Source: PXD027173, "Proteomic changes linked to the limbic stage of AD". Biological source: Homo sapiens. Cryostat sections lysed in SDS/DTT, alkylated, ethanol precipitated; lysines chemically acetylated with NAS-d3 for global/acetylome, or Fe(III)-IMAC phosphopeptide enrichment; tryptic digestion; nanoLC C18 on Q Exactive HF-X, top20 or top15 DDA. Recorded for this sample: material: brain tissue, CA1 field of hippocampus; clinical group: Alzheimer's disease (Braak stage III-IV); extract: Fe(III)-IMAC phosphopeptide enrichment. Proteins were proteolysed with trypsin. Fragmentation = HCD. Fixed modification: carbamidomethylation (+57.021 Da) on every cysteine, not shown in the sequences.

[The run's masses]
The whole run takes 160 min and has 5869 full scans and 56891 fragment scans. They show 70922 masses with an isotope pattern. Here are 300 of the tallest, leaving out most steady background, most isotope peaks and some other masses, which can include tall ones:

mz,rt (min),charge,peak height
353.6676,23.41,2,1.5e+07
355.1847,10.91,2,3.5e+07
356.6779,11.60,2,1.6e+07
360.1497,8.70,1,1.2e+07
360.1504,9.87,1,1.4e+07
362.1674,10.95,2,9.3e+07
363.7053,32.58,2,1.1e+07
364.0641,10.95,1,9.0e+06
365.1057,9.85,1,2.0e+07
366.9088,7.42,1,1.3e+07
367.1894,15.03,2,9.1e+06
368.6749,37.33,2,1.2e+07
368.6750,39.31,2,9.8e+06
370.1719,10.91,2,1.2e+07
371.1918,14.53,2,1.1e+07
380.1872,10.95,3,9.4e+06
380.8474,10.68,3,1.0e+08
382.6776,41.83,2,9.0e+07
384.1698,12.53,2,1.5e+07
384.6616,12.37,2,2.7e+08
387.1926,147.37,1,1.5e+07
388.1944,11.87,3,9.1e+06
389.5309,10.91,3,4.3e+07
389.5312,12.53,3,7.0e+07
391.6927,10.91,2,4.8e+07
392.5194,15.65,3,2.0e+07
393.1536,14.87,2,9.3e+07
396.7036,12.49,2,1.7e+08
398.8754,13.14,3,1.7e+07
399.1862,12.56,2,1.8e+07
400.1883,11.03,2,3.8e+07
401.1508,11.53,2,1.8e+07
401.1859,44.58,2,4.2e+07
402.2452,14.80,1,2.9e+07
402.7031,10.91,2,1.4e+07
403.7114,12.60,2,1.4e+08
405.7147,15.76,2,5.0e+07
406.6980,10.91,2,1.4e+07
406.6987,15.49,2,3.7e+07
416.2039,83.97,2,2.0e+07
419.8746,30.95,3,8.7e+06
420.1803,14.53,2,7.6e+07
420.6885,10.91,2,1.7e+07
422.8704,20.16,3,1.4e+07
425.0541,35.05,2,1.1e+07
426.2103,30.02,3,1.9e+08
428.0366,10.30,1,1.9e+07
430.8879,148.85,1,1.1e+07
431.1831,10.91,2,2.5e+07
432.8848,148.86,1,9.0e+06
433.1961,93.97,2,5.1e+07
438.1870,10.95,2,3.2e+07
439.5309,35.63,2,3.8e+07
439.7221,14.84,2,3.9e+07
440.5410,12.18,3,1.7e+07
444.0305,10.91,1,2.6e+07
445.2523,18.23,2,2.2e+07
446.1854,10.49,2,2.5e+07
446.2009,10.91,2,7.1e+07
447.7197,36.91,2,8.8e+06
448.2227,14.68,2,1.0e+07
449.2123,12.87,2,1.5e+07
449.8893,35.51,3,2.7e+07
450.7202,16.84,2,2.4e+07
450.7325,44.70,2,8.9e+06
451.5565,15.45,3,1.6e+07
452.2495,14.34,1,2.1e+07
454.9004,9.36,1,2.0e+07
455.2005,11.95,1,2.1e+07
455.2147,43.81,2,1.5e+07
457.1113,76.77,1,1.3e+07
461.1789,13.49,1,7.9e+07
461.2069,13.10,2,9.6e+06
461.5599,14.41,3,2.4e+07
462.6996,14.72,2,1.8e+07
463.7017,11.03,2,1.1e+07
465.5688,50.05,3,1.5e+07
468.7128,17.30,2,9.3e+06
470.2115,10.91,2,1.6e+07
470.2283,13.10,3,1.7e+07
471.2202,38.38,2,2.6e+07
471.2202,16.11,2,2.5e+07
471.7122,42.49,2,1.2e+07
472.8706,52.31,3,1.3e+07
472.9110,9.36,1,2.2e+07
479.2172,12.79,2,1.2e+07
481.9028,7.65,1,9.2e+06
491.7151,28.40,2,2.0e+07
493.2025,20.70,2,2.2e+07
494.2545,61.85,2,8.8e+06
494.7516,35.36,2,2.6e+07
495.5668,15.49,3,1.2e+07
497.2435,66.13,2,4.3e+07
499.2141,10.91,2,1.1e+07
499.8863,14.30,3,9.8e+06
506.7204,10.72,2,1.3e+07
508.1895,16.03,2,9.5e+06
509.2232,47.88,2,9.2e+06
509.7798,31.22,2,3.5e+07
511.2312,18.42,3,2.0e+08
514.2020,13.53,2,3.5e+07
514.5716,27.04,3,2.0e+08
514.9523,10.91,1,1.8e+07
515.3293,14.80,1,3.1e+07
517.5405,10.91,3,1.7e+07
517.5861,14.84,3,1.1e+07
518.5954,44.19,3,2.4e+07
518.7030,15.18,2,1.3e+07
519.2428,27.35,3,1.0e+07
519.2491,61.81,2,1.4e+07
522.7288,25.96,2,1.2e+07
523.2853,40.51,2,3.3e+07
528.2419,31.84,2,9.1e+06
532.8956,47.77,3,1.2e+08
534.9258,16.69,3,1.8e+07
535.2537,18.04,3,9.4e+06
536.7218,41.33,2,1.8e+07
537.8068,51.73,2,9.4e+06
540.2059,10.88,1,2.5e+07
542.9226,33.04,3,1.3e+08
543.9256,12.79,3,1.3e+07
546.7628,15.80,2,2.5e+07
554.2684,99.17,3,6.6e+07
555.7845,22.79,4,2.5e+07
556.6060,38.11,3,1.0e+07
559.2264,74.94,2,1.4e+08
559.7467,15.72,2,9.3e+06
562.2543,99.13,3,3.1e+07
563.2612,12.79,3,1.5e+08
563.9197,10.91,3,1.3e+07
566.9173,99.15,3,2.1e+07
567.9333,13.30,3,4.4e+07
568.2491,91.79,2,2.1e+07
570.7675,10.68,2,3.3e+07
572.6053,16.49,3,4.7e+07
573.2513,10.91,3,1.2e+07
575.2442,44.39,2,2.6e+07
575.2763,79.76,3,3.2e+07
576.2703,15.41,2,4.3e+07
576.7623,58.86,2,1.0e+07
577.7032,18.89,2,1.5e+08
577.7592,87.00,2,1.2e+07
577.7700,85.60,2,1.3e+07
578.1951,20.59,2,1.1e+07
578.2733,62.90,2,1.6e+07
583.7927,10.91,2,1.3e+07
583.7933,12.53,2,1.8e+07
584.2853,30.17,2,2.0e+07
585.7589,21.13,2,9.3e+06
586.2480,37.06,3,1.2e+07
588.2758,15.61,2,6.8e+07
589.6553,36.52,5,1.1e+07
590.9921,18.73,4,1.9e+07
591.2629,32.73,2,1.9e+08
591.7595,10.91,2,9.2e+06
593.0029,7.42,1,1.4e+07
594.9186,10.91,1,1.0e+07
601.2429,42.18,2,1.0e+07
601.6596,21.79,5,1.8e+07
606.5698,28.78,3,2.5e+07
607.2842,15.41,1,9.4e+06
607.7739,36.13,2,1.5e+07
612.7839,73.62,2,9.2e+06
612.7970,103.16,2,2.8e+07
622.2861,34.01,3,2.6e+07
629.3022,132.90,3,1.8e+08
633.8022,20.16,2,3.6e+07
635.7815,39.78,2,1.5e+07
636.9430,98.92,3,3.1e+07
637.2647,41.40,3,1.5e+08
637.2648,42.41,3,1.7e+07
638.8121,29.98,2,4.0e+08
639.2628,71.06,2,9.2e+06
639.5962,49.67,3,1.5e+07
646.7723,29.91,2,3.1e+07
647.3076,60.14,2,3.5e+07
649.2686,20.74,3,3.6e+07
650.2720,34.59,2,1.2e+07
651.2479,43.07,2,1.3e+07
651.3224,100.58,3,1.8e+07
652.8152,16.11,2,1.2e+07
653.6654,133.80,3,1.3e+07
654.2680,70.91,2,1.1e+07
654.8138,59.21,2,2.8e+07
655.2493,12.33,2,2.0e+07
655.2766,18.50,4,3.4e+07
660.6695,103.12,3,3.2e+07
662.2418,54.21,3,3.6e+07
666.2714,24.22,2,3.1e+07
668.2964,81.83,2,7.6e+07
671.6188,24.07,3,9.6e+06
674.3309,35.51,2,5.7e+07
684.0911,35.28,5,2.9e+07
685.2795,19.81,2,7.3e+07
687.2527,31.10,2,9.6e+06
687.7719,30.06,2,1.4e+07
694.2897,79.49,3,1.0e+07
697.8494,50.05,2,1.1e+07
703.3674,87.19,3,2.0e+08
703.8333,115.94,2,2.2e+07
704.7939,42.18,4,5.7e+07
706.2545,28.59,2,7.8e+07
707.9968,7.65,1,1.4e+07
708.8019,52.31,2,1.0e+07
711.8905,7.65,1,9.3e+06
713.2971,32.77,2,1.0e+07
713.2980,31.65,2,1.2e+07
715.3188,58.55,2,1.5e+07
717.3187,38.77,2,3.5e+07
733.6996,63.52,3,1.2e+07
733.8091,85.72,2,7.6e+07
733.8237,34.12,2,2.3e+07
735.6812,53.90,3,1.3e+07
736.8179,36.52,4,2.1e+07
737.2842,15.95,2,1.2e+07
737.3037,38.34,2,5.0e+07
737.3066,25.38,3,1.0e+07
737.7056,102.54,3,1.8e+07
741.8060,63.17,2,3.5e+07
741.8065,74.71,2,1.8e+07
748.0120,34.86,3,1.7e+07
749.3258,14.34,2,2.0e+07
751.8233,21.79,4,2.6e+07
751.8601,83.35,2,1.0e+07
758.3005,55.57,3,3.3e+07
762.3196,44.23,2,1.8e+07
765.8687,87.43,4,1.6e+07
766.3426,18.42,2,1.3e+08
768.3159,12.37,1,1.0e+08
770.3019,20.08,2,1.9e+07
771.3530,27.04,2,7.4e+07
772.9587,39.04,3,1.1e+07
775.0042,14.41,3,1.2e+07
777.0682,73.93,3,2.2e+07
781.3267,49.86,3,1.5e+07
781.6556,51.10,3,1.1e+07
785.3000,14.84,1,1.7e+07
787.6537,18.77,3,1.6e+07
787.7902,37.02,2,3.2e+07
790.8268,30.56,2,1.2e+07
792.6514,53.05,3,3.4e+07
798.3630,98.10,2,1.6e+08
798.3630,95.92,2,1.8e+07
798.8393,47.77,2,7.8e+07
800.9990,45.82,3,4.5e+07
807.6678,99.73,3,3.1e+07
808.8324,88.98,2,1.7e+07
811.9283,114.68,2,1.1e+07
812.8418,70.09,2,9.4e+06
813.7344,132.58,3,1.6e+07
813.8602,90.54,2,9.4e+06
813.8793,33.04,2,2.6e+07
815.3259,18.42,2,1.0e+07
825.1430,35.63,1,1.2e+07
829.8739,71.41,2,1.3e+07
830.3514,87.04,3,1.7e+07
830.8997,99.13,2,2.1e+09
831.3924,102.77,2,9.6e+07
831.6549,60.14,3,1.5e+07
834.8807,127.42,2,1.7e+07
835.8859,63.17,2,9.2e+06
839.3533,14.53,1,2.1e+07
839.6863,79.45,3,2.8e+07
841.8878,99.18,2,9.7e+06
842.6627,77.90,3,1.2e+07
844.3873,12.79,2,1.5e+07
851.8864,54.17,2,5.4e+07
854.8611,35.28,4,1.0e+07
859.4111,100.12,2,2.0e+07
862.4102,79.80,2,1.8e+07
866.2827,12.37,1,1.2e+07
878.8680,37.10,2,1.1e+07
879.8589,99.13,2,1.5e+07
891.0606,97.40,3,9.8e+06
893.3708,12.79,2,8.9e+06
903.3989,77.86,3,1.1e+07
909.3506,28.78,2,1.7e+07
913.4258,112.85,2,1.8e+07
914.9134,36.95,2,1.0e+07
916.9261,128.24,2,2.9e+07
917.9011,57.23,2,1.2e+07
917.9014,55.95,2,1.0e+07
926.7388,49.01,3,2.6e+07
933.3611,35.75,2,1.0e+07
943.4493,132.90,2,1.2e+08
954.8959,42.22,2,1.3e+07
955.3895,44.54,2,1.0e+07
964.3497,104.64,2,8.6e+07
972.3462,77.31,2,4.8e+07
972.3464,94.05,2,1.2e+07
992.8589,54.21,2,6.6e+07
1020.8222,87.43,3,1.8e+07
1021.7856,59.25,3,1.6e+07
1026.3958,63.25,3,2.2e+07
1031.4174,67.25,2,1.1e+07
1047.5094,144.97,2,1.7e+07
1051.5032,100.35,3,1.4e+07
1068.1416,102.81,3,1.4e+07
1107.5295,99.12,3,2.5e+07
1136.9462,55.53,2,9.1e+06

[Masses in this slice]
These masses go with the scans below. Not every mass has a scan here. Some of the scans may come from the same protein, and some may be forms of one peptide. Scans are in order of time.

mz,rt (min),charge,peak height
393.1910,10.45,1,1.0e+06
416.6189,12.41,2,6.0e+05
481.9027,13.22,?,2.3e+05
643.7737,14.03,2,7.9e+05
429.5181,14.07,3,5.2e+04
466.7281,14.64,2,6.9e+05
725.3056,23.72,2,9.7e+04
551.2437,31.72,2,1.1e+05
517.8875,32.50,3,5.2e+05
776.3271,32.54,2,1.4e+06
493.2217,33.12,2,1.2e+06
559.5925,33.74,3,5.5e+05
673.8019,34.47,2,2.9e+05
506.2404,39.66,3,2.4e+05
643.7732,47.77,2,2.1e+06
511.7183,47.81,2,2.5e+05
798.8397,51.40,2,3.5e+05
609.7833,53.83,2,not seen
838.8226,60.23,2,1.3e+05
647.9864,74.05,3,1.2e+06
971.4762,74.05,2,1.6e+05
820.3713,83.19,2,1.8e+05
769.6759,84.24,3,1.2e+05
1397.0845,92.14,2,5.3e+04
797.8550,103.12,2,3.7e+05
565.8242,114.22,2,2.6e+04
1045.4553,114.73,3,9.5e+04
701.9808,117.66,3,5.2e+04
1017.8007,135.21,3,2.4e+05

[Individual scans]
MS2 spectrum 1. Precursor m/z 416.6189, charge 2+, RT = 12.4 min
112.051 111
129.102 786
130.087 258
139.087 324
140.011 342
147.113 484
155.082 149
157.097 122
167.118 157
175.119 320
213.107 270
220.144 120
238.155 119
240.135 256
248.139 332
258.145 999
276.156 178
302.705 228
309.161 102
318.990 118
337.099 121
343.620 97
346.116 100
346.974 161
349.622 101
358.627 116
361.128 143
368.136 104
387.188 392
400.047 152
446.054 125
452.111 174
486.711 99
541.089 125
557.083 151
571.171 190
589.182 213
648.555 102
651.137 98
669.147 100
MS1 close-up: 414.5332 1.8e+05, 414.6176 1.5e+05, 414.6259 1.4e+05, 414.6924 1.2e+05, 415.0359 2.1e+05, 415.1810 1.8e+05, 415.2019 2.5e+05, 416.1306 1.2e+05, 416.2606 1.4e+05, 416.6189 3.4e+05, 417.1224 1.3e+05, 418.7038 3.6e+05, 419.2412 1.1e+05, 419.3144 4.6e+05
Interpretation: no confident match

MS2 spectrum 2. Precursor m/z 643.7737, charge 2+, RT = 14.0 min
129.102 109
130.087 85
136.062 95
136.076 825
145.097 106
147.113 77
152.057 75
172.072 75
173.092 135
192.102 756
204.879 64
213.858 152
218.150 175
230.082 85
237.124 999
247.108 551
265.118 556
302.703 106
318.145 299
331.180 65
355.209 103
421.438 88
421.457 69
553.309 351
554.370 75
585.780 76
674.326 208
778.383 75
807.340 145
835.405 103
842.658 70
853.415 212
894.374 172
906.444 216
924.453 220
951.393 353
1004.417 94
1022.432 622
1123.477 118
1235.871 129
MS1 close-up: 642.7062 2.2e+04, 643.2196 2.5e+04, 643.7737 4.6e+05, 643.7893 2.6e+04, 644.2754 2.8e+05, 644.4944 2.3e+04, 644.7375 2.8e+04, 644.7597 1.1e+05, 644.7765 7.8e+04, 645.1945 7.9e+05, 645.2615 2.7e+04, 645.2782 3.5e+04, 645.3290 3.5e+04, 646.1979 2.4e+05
Interpretation: YTAGSSS(ph)PTHAK
Chance of being right: 90%
Lower-ranked matches: YTAGSS(ph)SPTHAK 10%
Ions assigned (first sequence):
147.113 y1
218.150 y2
355.209 y3
553.309 y5
807.340 y7
894.374 y8
951.393 y9
1022.432 y10
1123.477 y11
265.118 b2
129.102 y1-H2O
130.087 y1-NH3
853.415 y9-H3PO4
924.453 y10-H3PO4
1004.417 y10-H2O
247.108 b2-H2O
318.145 b3-H2O
237.124 a2
145.097 TA-CO internal
173.092 TA internal
136.076 Y immonium

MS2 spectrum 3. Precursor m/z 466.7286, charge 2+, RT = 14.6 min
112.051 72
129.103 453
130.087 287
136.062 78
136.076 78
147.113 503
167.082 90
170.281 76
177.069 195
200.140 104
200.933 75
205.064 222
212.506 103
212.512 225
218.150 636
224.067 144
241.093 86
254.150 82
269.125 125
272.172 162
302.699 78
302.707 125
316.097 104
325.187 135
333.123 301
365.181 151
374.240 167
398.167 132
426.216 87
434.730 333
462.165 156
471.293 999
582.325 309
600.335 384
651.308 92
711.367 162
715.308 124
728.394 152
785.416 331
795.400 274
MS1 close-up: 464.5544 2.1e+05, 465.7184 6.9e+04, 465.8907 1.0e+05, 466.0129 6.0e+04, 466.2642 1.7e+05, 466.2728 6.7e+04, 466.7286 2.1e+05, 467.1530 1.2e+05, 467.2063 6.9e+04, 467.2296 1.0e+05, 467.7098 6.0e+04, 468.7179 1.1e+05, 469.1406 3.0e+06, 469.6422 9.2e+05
Interpretation: M(ox)GQEPGVAK
Chance of being right: 99%
Ions assigned:
147.113 y1
218.150 y2
374.240 y4
471.293 y5
600.335 y6
728.394 y7
785.416 y8
205.064 b2
333.123 b3
462.165 b4
715.308 b7
129.103 y1-H2O
130.087 y1-NH3
200.140 y2-H2O
582.325 y6-H2O
711.367 y7-NH3
269.125 b3-CH4SO
316.097 b3-NH3
398.167 b4-CH4SO
651.308 b7-CH4SO
177.069 a2
434.730 prec-CH4SO++
254.150 PGV internal
325.187 PGVA internal

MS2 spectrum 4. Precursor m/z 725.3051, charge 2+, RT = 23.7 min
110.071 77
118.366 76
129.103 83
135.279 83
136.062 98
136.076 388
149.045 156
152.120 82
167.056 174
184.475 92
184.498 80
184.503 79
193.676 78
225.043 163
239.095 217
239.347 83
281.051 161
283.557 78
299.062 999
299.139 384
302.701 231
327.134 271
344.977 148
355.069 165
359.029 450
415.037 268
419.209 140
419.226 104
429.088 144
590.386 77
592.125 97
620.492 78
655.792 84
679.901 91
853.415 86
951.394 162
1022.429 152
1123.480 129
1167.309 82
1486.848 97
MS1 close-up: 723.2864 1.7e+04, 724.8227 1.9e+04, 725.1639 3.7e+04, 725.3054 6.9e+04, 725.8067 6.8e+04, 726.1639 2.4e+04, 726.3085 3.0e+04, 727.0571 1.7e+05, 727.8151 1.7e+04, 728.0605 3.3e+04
Interpretation: YYTAGSSS(ph)PTHAK
Chance of being right: 30%
Lower-ranked matches: YYTAGSSSPT(ph)HAK 20%; YYTAGSS(ph)SPTHAK 15%; YYTAGS(ph)SSPTHAK 10%
Ions assigned (first sequence):
951.394 y9
1022.429 y10
1123.480 y11
327.134 b2
129.103 y1-H2O
853.415 y9-H3PO4
299.139 a2
110.071 H immonium
136.076 Y immonium

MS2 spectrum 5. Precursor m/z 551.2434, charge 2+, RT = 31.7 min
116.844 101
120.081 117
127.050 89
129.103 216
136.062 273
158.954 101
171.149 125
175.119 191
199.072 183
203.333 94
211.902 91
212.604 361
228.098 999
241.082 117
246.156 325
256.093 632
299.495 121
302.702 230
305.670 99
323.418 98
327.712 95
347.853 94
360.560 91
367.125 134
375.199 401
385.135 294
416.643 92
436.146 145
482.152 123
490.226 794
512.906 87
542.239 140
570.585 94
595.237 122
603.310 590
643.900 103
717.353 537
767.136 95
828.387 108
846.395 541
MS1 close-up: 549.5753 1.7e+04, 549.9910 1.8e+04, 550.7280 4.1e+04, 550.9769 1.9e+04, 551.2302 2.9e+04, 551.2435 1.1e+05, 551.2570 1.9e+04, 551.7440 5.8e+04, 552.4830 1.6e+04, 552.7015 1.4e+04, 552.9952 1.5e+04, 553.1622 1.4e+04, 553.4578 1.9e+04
Interpretation: GS(-h2o)EENLDEAR
Chance of being right: 85%
Ions assigned:
175.119 y1
246.156 y2
375.199 y3
490.226 y4
603.310 y5
717.353 y6
846.395 y7
127.050 b2
256.093 b3
385.135 b4
828.387 y7-H2O
367.125 b4-H2O
482.152 b5-NH3
595.237 b6-NH3
228.098 a3
542.239 prec-H2O++
199.072 S(-h2o)E internal

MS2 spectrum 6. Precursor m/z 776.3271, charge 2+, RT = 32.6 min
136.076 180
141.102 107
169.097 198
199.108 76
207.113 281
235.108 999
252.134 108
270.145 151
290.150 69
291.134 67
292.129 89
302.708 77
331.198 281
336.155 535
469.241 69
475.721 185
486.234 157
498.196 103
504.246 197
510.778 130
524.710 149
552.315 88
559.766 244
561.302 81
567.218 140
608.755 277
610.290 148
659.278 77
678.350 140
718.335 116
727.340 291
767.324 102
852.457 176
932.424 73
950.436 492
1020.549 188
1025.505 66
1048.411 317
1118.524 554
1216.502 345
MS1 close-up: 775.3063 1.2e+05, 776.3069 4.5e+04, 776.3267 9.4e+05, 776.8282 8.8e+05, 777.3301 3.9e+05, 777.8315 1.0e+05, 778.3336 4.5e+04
Interpretation: YATPAPSAKS(ph)S(ph)PSK
Chance of being right: 75%
Lower-ranked matches: YATPAPS(ph)AKSS(ph)PSK 10%
Ions assigned (first sequence):
331.198 y3
498.196 y4
1048.411 y9
524.710 y9++
1216.502 y11
608.755 y11++
659.278 y12++
235.108 b2
336.155 b3
504.246 b5
567.218 y5-H3PO4
950.436 y9-H3PO4
475.721 y9-H3PO4++
1118.524 y11-H3PO4
559.766 y11-H3PO4++
610.290 y12-H3PO4++
486.234 b5-H2O
207.113 a2
727.340 prec-H3PO4++
767.324 prec-H2O++
141.102 PA-CO internal
169.097 PA internal
199.108 TP internal
252.134 ATP-H2O internal
270.145 ATP internal
552.315 PAPSAK internal
136.076 Y immonium

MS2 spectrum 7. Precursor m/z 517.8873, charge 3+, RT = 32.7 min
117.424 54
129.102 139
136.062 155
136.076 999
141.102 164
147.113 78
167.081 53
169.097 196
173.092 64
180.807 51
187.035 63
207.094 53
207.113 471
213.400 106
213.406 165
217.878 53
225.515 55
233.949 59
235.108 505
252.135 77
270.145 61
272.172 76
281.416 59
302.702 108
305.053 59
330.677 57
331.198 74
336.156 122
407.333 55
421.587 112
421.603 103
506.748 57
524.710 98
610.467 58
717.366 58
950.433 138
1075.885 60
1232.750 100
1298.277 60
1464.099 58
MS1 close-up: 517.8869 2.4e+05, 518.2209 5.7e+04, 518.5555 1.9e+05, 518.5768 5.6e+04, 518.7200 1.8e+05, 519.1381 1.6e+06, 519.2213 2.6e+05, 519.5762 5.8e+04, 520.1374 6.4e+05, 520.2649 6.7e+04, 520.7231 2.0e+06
Interpretation: YATPAPSAKS(ph)S(ph)PSK
Chance of being right: 40%
Lower-ranked matches: YATPAPS(ph)AKSS(ph)PSK 35%; YATPAPS(ph)AKS(ph)SPSK 10%
Ions assigned (first sequence):
147.113 y1
331.198 y3
524.710 y9++
235.108 b2
336.156 b3
129.102 y1-H2O
950.433 y9-H3PO4
207.113 a2
141.102 PA-CO internal
169.097 PA internal
173.092 AT internal
252.135 ATP-H2O internal
270.145 ATP internal
136.076 Y immonium

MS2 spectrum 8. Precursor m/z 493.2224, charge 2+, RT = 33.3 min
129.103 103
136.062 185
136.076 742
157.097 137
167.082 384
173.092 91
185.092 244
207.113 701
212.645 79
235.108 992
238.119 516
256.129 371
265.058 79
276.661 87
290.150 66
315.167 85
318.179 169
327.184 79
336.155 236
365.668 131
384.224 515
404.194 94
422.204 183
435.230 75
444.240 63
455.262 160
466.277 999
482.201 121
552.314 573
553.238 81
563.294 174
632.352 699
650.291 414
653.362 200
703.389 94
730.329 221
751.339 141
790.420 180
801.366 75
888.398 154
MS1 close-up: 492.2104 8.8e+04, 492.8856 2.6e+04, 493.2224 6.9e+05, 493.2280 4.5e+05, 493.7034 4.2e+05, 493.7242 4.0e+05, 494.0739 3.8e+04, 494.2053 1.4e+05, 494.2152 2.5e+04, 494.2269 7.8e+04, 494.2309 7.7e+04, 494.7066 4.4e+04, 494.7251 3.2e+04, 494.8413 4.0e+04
Interpretation: YATPAPS(ph)AK
Chance of being right: 99%
Ions assigned:
482.201 y4
553.238 y5
650.291 y6
751.339 y7
235.108 b2
336.155 b3
129.103 y1-H2O
384.224 y4-H3PO4
455.262 y5-H3PO4
552.314 y6-H3PO4
276.661 y6-H3PO4++
653.362 y7-H3PO4
327.184 y7-H3PO4++
207.113 a2
173.092 AT internal
265.058 PS(ph) internal
136.076 Y immonium

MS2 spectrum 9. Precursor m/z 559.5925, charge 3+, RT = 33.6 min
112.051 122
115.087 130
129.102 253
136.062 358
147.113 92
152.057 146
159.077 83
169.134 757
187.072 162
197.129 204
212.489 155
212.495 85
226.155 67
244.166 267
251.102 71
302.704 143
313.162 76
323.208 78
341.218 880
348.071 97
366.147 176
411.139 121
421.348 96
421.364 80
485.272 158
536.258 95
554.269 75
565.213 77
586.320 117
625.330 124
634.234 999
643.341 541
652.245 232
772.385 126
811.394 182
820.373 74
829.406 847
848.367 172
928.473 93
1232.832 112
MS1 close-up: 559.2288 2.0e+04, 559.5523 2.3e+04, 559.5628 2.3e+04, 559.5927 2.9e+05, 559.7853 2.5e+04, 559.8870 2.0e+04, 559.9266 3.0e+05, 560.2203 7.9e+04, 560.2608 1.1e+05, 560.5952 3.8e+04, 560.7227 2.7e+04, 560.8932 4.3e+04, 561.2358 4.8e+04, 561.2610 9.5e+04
Interpretation: SRS(ph)PGSPVGEGTGSPPK
Chance of being right: 80%
Lower-ranked matches: S(ph)RSPGSPVGEGTGSPPK 15%
Ions assigned (first sequence):
147.113 y1
244.166 y2
341.218 y3
485.272 y5
586.320 y6
643.341 y7
772.385 y8
829.406 y9
928.473 y10
411.139 b3
565.213 b5
652.245 b6
848.367 b8
129.102 y1-H2O
226.155 y2-H2O
323.208 y3-H2O
625.330 y7-H2O
811.394 y9-H2O
313.162 b3-H3PO4
554.269 b6-H3PO4
634.234 b6-H2O
366.147 b7-H2O++
820.373 a8
159.077 GT internal
169.134 PV-CO internal
187.072 GE internal
197.129 PV internal

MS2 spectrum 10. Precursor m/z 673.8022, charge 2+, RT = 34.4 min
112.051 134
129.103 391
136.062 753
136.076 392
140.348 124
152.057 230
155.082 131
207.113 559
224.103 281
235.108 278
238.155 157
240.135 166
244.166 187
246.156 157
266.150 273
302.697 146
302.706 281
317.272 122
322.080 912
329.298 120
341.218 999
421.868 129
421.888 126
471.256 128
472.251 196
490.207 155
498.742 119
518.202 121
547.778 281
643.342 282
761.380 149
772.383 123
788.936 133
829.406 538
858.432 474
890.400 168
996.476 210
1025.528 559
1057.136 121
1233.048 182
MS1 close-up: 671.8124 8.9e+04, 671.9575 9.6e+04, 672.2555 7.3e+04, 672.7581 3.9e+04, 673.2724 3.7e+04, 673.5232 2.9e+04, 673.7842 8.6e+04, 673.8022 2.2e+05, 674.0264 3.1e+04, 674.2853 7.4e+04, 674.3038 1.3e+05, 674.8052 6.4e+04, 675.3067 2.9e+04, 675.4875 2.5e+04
Interpretation: PGS(ph)PVGEGTGSPPK
Chance of being right: 99%
Ions assigned:
244.166 y2
341.218 y3
643.342 y7
772.383 y8
829.406 y9
1025.528 y11
155.082 b2
322.080 b3
518.202 b5
129.103 y1-H2O
547.778 y12-H3PO4++
224.103 b3-H3PO4
490.207 a5

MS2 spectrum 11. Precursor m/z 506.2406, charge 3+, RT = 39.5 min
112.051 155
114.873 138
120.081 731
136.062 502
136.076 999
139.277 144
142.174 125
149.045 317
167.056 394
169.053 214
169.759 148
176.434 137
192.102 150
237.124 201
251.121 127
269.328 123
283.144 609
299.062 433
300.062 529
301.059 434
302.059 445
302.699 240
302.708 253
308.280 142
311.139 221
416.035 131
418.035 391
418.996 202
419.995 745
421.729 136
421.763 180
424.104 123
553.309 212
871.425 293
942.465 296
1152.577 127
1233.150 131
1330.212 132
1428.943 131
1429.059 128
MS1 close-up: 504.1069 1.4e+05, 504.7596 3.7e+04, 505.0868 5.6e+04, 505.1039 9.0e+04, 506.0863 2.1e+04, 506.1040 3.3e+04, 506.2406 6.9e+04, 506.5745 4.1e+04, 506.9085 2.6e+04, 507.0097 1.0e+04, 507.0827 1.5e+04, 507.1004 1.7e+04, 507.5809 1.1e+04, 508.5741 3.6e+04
Interpretation: FYYTAGSSSPTHAK
Chance of being right: 90%
Ions assigned:
553.309 y5
871.425 y9
942.465 y10
311.139 b2
283.144 a2
120.081 F immonium
136.076 Y immonium

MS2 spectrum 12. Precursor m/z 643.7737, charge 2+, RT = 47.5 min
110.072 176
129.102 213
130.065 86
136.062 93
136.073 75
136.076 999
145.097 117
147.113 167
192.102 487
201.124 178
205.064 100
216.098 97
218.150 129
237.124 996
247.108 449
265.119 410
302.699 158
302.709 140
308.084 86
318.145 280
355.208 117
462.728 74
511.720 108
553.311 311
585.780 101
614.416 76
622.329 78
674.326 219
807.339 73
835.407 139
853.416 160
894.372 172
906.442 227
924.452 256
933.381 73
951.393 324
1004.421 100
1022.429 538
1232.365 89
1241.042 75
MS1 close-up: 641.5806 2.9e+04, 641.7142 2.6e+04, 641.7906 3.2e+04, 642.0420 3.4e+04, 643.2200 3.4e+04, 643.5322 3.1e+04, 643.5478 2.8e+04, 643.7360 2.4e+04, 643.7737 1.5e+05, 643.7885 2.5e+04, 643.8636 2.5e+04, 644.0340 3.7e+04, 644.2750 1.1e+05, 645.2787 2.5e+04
Same precursor as scan 2, but 34 min later. Shared peaks include scan 2's y1, y2, y3, y5, y7, y8, y9 and y10.
Interpretation: YTAGSSS(ph)PTHAK
Chance of being right: 90%
Lower-ranked matches: YTAGSS(ph)SPTHAK 5%
Ions assigned (first sequence):
147.113 y1
218.150 y2
355.208 y3
553.311 y5
807.339 y7
894.372 y8
951.393 y9
1022.429 y10
511.720 y10++
265.119 b2
129.102 y1-H2O
201.124 y2-NH3
622.329 y6-H3PO4
853.416 y9-H3PO4
933.381 y9-H2O
924.452 y10-H3PO4
1004.421 y10-H2O
462.728 y10-H3PO4++
247.108 b2-H2O
318.145 b3-H2O
237.124 a2
216.098 AGS internal
110.072 H immonium
136.076 Y immonium

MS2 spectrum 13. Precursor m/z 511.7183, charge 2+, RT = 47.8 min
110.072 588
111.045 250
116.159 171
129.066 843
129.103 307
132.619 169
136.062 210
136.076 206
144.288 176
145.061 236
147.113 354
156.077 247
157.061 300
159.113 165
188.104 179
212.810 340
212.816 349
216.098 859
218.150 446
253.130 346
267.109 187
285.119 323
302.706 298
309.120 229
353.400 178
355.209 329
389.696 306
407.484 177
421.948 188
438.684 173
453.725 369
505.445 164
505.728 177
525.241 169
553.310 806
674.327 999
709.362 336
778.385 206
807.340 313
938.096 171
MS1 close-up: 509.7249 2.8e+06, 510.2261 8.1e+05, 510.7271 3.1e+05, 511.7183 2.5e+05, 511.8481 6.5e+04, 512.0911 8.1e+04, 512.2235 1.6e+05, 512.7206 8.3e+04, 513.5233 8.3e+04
Relative to scan 2, this peptide measures about 264.11 Da lighter. Recurring here: that scan's y1, y2, y3, y5 and y7.
Interpretation: AGSSS(ph)PTHAK
Chance of being right: 80%
Lower-ranked matches: AGSS(ph)SPTHAK 20%
Ions assigned (first sequence):
147.113 y1
218.150 y2
355.209 y3
553.310 y5
807.340 y7
129.066 b2
216.098 b3
129.103 y1-H2O
709.362 y7-H3PO4
438.684 y8-H2O++
285.119 b4-H2O
188.104 a3
145.061 GS internal
110.072 H immonium

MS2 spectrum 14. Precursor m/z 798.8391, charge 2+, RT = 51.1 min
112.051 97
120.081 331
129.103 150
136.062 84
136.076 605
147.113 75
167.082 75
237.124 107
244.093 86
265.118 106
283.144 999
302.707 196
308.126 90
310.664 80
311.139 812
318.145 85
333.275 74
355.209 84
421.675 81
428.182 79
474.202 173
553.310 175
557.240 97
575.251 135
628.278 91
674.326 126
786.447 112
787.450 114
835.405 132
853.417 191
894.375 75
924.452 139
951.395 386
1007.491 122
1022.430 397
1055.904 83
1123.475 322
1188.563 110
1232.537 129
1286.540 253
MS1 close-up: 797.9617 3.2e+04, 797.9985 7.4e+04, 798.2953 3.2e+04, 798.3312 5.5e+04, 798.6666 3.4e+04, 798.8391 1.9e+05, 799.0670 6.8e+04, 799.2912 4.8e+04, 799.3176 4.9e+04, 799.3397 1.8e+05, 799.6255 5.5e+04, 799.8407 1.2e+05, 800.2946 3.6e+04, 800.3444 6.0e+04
Relative to scan 11, this peptide measures about 79.96 Da heavier. Shared peaks include that scan's b2 and y5. Shifted by that mass: scan 11's y9 to 951.395, y10 to 1022.430.
Interpretation: FYYTAGSSS(ph)PTHAK
Chance of being right: 70%
Lower-ranked matches: FYYTAGSS(ph)SPTHAK 15%; FYYTAGS(ph)SSPTHAK 10%
Ions assigned (first sequence):
147.113 y1
355.209 y3
553.310 y5
894.375 y8
951.395 y9
1022.430 y10
1123.475 y11
1286.540 y12
311.139 b2
474.202 b3
575.251 b4
129.103 y1-H2O
853.417 y9-H3PO4
924.452 y10-H3PO4
1188.563 y12-H3PO4
557.240 b4-H2O
628.278 b5-H2O
283.144 a2
237.124 YT-CO internal
265.118 YT internal
428.182 YYT internal
120.081 F immonium
136.076 Y immonium

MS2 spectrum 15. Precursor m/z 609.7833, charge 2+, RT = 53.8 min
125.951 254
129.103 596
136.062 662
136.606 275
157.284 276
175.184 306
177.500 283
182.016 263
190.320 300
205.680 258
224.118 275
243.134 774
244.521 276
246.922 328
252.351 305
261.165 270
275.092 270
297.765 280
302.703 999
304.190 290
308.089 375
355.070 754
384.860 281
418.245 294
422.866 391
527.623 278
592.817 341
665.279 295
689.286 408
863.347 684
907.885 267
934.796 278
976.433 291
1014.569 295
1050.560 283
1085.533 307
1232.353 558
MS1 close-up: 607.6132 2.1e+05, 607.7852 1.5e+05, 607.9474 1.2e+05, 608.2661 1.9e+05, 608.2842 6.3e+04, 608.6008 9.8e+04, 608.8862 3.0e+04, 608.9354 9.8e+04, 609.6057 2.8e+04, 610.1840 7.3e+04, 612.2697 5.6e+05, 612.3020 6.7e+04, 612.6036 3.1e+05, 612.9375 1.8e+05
Interpretation: IEISSPCCPR
Chance of being right: 80%
Ions assigned:
689.286 y5
863.347 y7
976.433 y8
243.134 b2

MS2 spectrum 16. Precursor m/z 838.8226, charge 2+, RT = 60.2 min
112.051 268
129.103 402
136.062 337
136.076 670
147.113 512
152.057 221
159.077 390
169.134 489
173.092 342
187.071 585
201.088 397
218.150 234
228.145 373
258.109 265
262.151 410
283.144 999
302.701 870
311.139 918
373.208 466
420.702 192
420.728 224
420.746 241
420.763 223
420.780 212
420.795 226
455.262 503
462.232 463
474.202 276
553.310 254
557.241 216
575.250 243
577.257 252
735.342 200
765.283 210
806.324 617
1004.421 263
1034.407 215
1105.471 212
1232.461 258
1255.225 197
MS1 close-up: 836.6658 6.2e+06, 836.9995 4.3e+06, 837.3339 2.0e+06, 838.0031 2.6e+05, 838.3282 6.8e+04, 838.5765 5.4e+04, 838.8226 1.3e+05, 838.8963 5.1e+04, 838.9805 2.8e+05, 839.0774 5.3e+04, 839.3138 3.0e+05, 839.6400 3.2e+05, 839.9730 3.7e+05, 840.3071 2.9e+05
Interpretation: FYYTAGSS(ph)S(ph)PTHAK
Chance of being right: 40%
Lower-ranked matches: FYYTAGS(ph)SS(ph)PTHAK 40%; FYYTAGS(ph)S(ph)SPTHAK 15%
Ions assigned (first sequence):
147.113 y1
218.150 y2
553.310 y5
765.283 y13++
311.139 b2
474.202 b3
575.250 b4
129.103 y1-H2O
1004.421 y10-H3PO4
1105.471 y11-H3PO4
557.241 b4-H2O
283.144 a2
136.076 Y immonium

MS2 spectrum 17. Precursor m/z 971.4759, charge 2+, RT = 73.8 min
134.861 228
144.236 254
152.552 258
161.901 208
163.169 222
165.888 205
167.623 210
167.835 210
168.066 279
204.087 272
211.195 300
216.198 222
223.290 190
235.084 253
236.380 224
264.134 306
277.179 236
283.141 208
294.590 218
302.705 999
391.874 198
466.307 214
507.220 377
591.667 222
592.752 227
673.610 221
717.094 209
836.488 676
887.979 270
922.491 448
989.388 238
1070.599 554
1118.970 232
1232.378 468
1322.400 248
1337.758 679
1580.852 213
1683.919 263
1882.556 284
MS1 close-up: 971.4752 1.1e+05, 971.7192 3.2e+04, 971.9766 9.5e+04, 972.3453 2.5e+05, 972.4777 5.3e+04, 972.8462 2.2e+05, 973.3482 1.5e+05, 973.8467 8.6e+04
Interpretation: S(ph)PPDQPAVPHPPPSTPIK
Chance of being right: 90%
Ions assigned:
836.488 y8
1070.599 y10
1337.758 y13
1580.852 y15
887.979 y17++
264.134 b3-H3PO4
507.220 b5-H3PO4
922.491 prec-H3PO4++

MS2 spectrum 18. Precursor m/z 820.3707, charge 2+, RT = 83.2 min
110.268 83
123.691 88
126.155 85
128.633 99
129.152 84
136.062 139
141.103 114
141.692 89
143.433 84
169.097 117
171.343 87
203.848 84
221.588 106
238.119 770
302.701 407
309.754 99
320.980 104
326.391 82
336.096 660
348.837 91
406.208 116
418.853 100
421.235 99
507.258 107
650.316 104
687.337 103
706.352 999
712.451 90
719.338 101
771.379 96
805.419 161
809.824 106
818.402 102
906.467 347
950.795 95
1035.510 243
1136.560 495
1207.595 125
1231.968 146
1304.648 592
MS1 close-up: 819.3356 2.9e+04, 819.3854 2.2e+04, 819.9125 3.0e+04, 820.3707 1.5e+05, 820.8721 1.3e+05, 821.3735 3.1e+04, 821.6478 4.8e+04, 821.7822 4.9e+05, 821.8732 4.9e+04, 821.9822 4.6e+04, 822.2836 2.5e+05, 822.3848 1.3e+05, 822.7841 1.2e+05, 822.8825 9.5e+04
Interpretation: PAS(ph)PATETVPAFSER
Chance of being right: 99%
Ions assigned:
706.352 y6
805.419 y7
906.467 y8
1035.510 y9
1136.560 y10
1207.595 y11
1304.648 y12
169.097 b2
336.096 b3
687.337 y13-H3PO4++
238.119 b3-H3PO4
406.208 b5-H3PO4
507.258 b6-H3PO4
141.103 a2
771.379 prec-H3PO4++

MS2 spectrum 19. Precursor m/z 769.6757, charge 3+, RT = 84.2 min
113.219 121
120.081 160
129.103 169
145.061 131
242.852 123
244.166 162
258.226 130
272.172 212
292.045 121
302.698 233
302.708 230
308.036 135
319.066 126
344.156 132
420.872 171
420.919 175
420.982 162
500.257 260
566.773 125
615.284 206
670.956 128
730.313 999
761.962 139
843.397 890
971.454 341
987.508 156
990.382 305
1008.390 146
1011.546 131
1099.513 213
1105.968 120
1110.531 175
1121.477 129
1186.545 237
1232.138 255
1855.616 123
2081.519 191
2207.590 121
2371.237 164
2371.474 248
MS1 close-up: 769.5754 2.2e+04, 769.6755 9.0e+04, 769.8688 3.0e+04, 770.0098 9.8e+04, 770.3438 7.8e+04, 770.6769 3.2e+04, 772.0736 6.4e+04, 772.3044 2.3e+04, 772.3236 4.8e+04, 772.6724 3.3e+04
Interpretation: NLHQS(ph)NFSLSGAQIDDNNPR
Chance of being right: 85%
Ions assigned:
272.172 y2
500.257 y4
615.284 y5
730.313 y6
843.397 y7
971.454 y8
1099.513 y10
1186.545 y11
1008.390 b8
1121.477 b9
990.382 b8-H2O
1110.531 b10-H3PO4
145.061 SG internal
344.156 SGAQ internal
120.081 F immonium

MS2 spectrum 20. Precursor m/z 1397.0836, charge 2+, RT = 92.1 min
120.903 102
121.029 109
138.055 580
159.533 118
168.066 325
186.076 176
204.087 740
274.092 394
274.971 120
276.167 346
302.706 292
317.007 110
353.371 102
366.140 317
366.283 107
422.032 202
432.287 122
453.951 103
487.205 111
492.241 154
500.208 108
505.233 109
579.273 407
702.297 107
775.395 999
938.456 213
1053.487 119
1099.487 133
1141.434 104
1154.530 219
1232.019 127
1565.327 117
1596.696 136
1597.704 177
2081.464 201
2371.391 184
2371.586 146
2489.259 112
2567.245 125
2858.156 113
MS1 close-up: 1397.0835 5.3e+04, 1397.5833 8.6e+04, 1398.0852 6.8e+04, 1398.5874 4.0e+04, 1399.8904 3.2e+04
Interpretation: EIEDLSQSQS(ph)PESETDYPVSTDTR
Chance of being right: 65%
Lower-ranked matches: EIEDLSQS(ph)QSPESETDYPVSTDTR 15%; EIEDLS(ph)QSQSPESETDYPVSTDTR 10%
Ions assigned (first sequence):
276.167 y2
492.241 y4
579.273 y5
775.395 y7
938.456 y8
1053.487 y9
1154.530 y10
1596.696 y14
487.205 b4
1099.487 b10-H3PO4
1597.704 y14 isotope

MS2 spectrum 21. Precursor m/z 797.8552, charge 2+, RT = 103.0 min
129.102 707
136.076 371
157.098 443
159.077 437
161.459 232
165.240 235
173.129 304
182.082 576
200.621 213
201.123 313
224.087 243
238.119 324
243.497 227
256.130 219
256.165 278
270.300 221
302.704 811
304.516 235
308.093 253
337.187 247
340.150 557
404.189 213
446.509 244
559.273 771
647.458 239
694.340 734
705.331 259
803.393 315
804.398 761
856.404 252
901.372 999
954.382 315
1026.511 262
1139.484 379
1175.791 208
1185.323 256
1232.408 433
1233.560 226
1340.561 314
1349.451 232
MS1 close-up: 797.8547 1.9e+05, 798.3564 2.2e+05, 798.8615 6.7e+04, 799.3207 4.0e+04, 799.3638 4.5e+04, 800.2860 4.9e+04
Interpretation: KYS(ph)DVEVPASVTGY
Chance of being right: 50%
Ions assigned:
182.082 y1
340.150 y3
694.340 y7
901.372 b7
803.393 b7-H3PO4
1139.484 b10-NH3
238.119 PAS-H2O internal
256.130 PAS internal
136.076 Y immonium

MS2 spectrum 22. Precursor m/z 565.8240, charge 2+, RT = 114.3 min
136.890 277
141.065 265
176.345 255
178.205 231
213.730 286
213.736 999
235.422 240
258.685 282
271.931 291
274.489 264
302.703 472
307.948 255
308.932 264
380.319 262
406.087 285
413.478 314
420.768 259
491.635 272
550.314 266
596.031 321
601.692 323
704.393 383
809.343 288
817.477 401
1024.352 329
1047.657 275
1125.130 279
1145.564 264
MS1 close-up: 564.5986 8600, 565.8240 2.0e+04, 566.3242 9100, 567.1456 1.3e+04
Interpretation: EAILDIITSR
Chance of being right: 60%
Ions assigned:
704.393 y6
817.477 y7

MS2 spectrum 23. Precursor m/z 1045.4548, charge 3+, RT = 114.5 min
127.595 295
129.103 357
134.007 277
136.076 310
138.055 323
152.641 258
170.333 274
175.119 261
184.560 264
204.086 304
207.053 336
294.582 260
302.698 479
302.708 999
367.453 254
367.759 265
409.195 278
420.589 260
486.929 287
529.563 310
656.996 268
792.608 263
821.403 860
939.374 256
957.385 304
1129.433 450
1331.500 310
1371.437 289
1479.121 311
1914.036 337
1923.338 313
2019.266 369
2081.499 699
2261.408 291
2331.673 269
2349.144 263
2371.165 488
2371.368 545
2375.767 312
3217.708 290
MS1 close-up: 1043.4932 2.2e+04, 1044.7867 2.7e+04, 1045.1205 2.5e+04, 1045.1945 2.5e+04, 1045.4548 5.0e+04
Interpretation: KYSDVEVPASVTGYSFASDGDSGTCS(ph)PLR isolated at M+2
Chance of being right: 55%
Ions assigned:
175.119 y1
957.385 y8
1129.433 y10
1331.500 y12
821.403 b7
939.374 y8-H2O
136.076 Y immonium

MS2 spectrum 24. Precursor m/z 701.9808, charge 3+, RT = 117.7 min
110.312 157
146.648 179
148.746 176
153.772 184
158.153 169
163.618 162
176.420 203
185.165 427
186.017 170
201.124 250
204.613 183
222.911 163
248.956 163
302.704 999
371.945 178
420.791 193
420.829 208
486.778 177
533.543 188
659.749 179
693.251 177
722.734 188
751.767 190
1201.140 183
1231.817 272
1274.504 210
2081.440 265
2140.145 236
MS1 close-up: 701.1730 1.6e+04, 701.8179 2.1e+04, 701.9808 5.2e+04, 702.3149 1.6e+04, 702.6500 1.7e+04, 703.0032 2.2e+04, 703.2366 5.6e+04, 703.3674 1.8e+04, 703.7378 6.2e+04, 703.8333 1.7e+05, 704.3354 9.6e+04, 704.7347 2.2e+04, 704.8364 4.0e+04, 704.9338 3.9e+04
Interpretation: SISLYYTGEKGQNQDY(ph)R isolated at M+2
Chance of being right: 40%
Lower-ranked matches: SIS(ph)LYYTGEKGQNQDYR isolated at M+2 5%
Ions assigned (first sequence):
1274.504 y10
201.124 b2

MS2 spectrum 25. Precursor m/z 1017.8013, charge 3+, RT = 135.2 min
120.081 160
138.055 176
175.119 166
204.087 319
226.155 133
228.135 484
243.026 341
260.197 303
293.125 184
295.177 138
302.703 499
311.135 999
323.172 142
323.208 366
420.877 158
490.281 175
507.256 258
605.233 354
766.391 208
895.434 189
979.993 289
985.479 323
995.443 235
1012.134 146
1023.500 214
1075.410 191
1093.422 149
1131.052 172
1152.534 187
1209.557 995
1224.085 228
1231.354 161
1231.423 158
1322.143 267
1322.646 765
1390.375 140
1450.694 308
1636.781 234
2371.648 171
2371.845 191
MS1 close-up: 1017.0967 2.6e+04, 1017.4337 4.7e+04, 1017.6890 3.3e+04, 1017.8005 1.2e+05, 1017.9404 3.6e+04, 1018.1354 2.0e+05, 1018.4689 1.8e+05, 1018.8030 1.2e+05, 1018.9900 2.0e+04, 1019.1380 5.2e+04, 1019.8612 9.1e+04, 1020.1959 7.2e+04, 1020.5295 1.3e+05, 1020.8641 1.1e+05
Interpretation: S(ph)PGSPVGEGTGSPPKWQIGEQEFEALMR
Chance of being right: 60%
Lower-ranked matches: SPGS(ph)PVGEGTGSPPKWQIGEQEFEALMR 40%
Ions assigned (first sequence):
175.119 y1
490.281 y4
766.391 y6
895.434 y7
1023.500 y8
1152.534 y9
1209.557 y10
1322.646 y11
1450.694 y12
1636.781 y13
979.993 y16++
1131.052 y20++
1224.085 y22++
1322.143 y24++
605.233 b6
1093.422 b12
311.135 b4-H3PO4
507.256 b6-H3PO4
995.443 b12-H3PO4
1075.410 b12-H2O
1012.134 prec-NH3+++
226.155 PK internal
323.208 PPK internal
120.081 F immonium

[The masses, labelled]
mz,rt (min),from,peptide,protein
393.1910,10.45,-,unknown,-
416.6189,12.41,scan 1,unknown,-
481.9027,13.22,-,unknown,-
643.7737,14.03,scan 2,YTAGSSS(ph)PTHAK (site uncertain),CLDN11
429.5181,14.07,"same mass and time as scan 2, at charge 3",YTAGSSS(ph)PTHAK (site uncertain),CLDN11
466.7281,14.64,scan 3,M(ox)GQEPGVAK,CLDN11
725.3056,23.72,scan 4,YYTAGSSS(ph)PTHAK (only a guess),"CLDN11, if the peptide is right"
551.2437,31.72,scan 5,GS(-h2o)EENLDEAR,ADD1
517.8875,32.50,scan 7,YATPAPSAKS(ph)S(ph)PSK (site uncertain),CRMP1
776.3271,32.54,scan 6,YATPAPSAKS(ph)S(ph)PSK (site uncertain),CRMP1
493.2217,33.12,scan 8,YATPAPS(ph)AK,CRMP1
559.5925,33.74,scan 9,SRS(ph)PGSPVGEGTGSPPK (site uncertain),ADD1
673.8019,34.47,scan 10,PGS(ph)PVGEGTGSPPK,ADD1
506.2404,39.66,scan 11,FYYTAGSSSPTHAK,CLDN11
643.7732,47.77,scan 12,YTAGSSS(ph)PTHAK (site uncertain),CLDN11
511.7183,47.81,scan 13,AGSSS(ph)PTHAK (site uncertain),CLDN11
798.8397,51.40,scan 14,FYYTAGSSS(ph)PTHAK (site uncertain),CLDN11
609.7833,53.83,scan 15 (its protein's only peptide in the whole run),IEISSPCCPR (uncertain),"KPRP (or a close relative), a contaminant, if the peptide is right (rests on one peptide)"
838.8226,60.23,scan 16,FYYTAGSS(ph)S(ph)PTHAK (site uncertain),CLDN11
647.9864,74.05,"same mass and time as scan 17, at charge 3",S(ph)PPDQPAVPHPPPSTPIK,ADD1
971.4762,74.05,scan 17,S(ph)PPDQPAVPHPPPSTPIK,ADD1
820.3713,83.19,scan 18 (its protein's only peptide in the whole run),PAS(ph)PATETVPAFSER,SND1 (rests on one peptide)
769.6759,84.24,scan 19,NLHQS(ph)NFSLSGAQIDDNNPR,CRMP1
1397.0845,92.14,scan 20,EIEDLSQSQS(ph)PESETDYPVSTDTR (site uncertain),NBEA
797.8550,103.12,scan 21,KYS(ph)DVEVPASVTGY (uncertain),"ADD1, if the peptide is right"
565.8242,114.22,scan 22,EAILDIITSR (uncertain),"ANXA6, if the peptide is right"
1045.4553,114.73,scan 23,KYSDVEVPASVTGYSFASDGDSGTCS(ph)PLR isolated at M+2 (uncertain),"ADD1, if the peptide is right"
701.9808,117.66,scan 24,SISLYYTGEKGQNQDY(ph)R isolated at M+2 (only a guess),"NCL, if the peptide is right"
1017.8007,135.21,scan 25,S(ph)PGSPVGEGTGSPPKWQIGEQEFEALMR (site uncertain),ADD1

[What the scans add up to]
- Scans 2, 3, 11, 12, 13, 14 and 16: 4 peptides of Claudin-11 (CLDN11, O75508). These scans cover residues 108-116 and 190-203 of its 207 residues. Scan 4 may belong here too.
- Scans 5, 9, 10, 17 and 25: 5 peptides of Alpha-adducin (ADD1, P35611). These scans cover residues 353-382, 585-594 and 600-617 of its 737 residues. Scans 21 and 23 may belong here too.
- Scans 6, 7, 8 and 19: 3 peptides of Dihydropyrimidinase-related protein 1 (CRMP1, Q14194). These scans cover residues 512-525 and 533-552 of its 572 residues.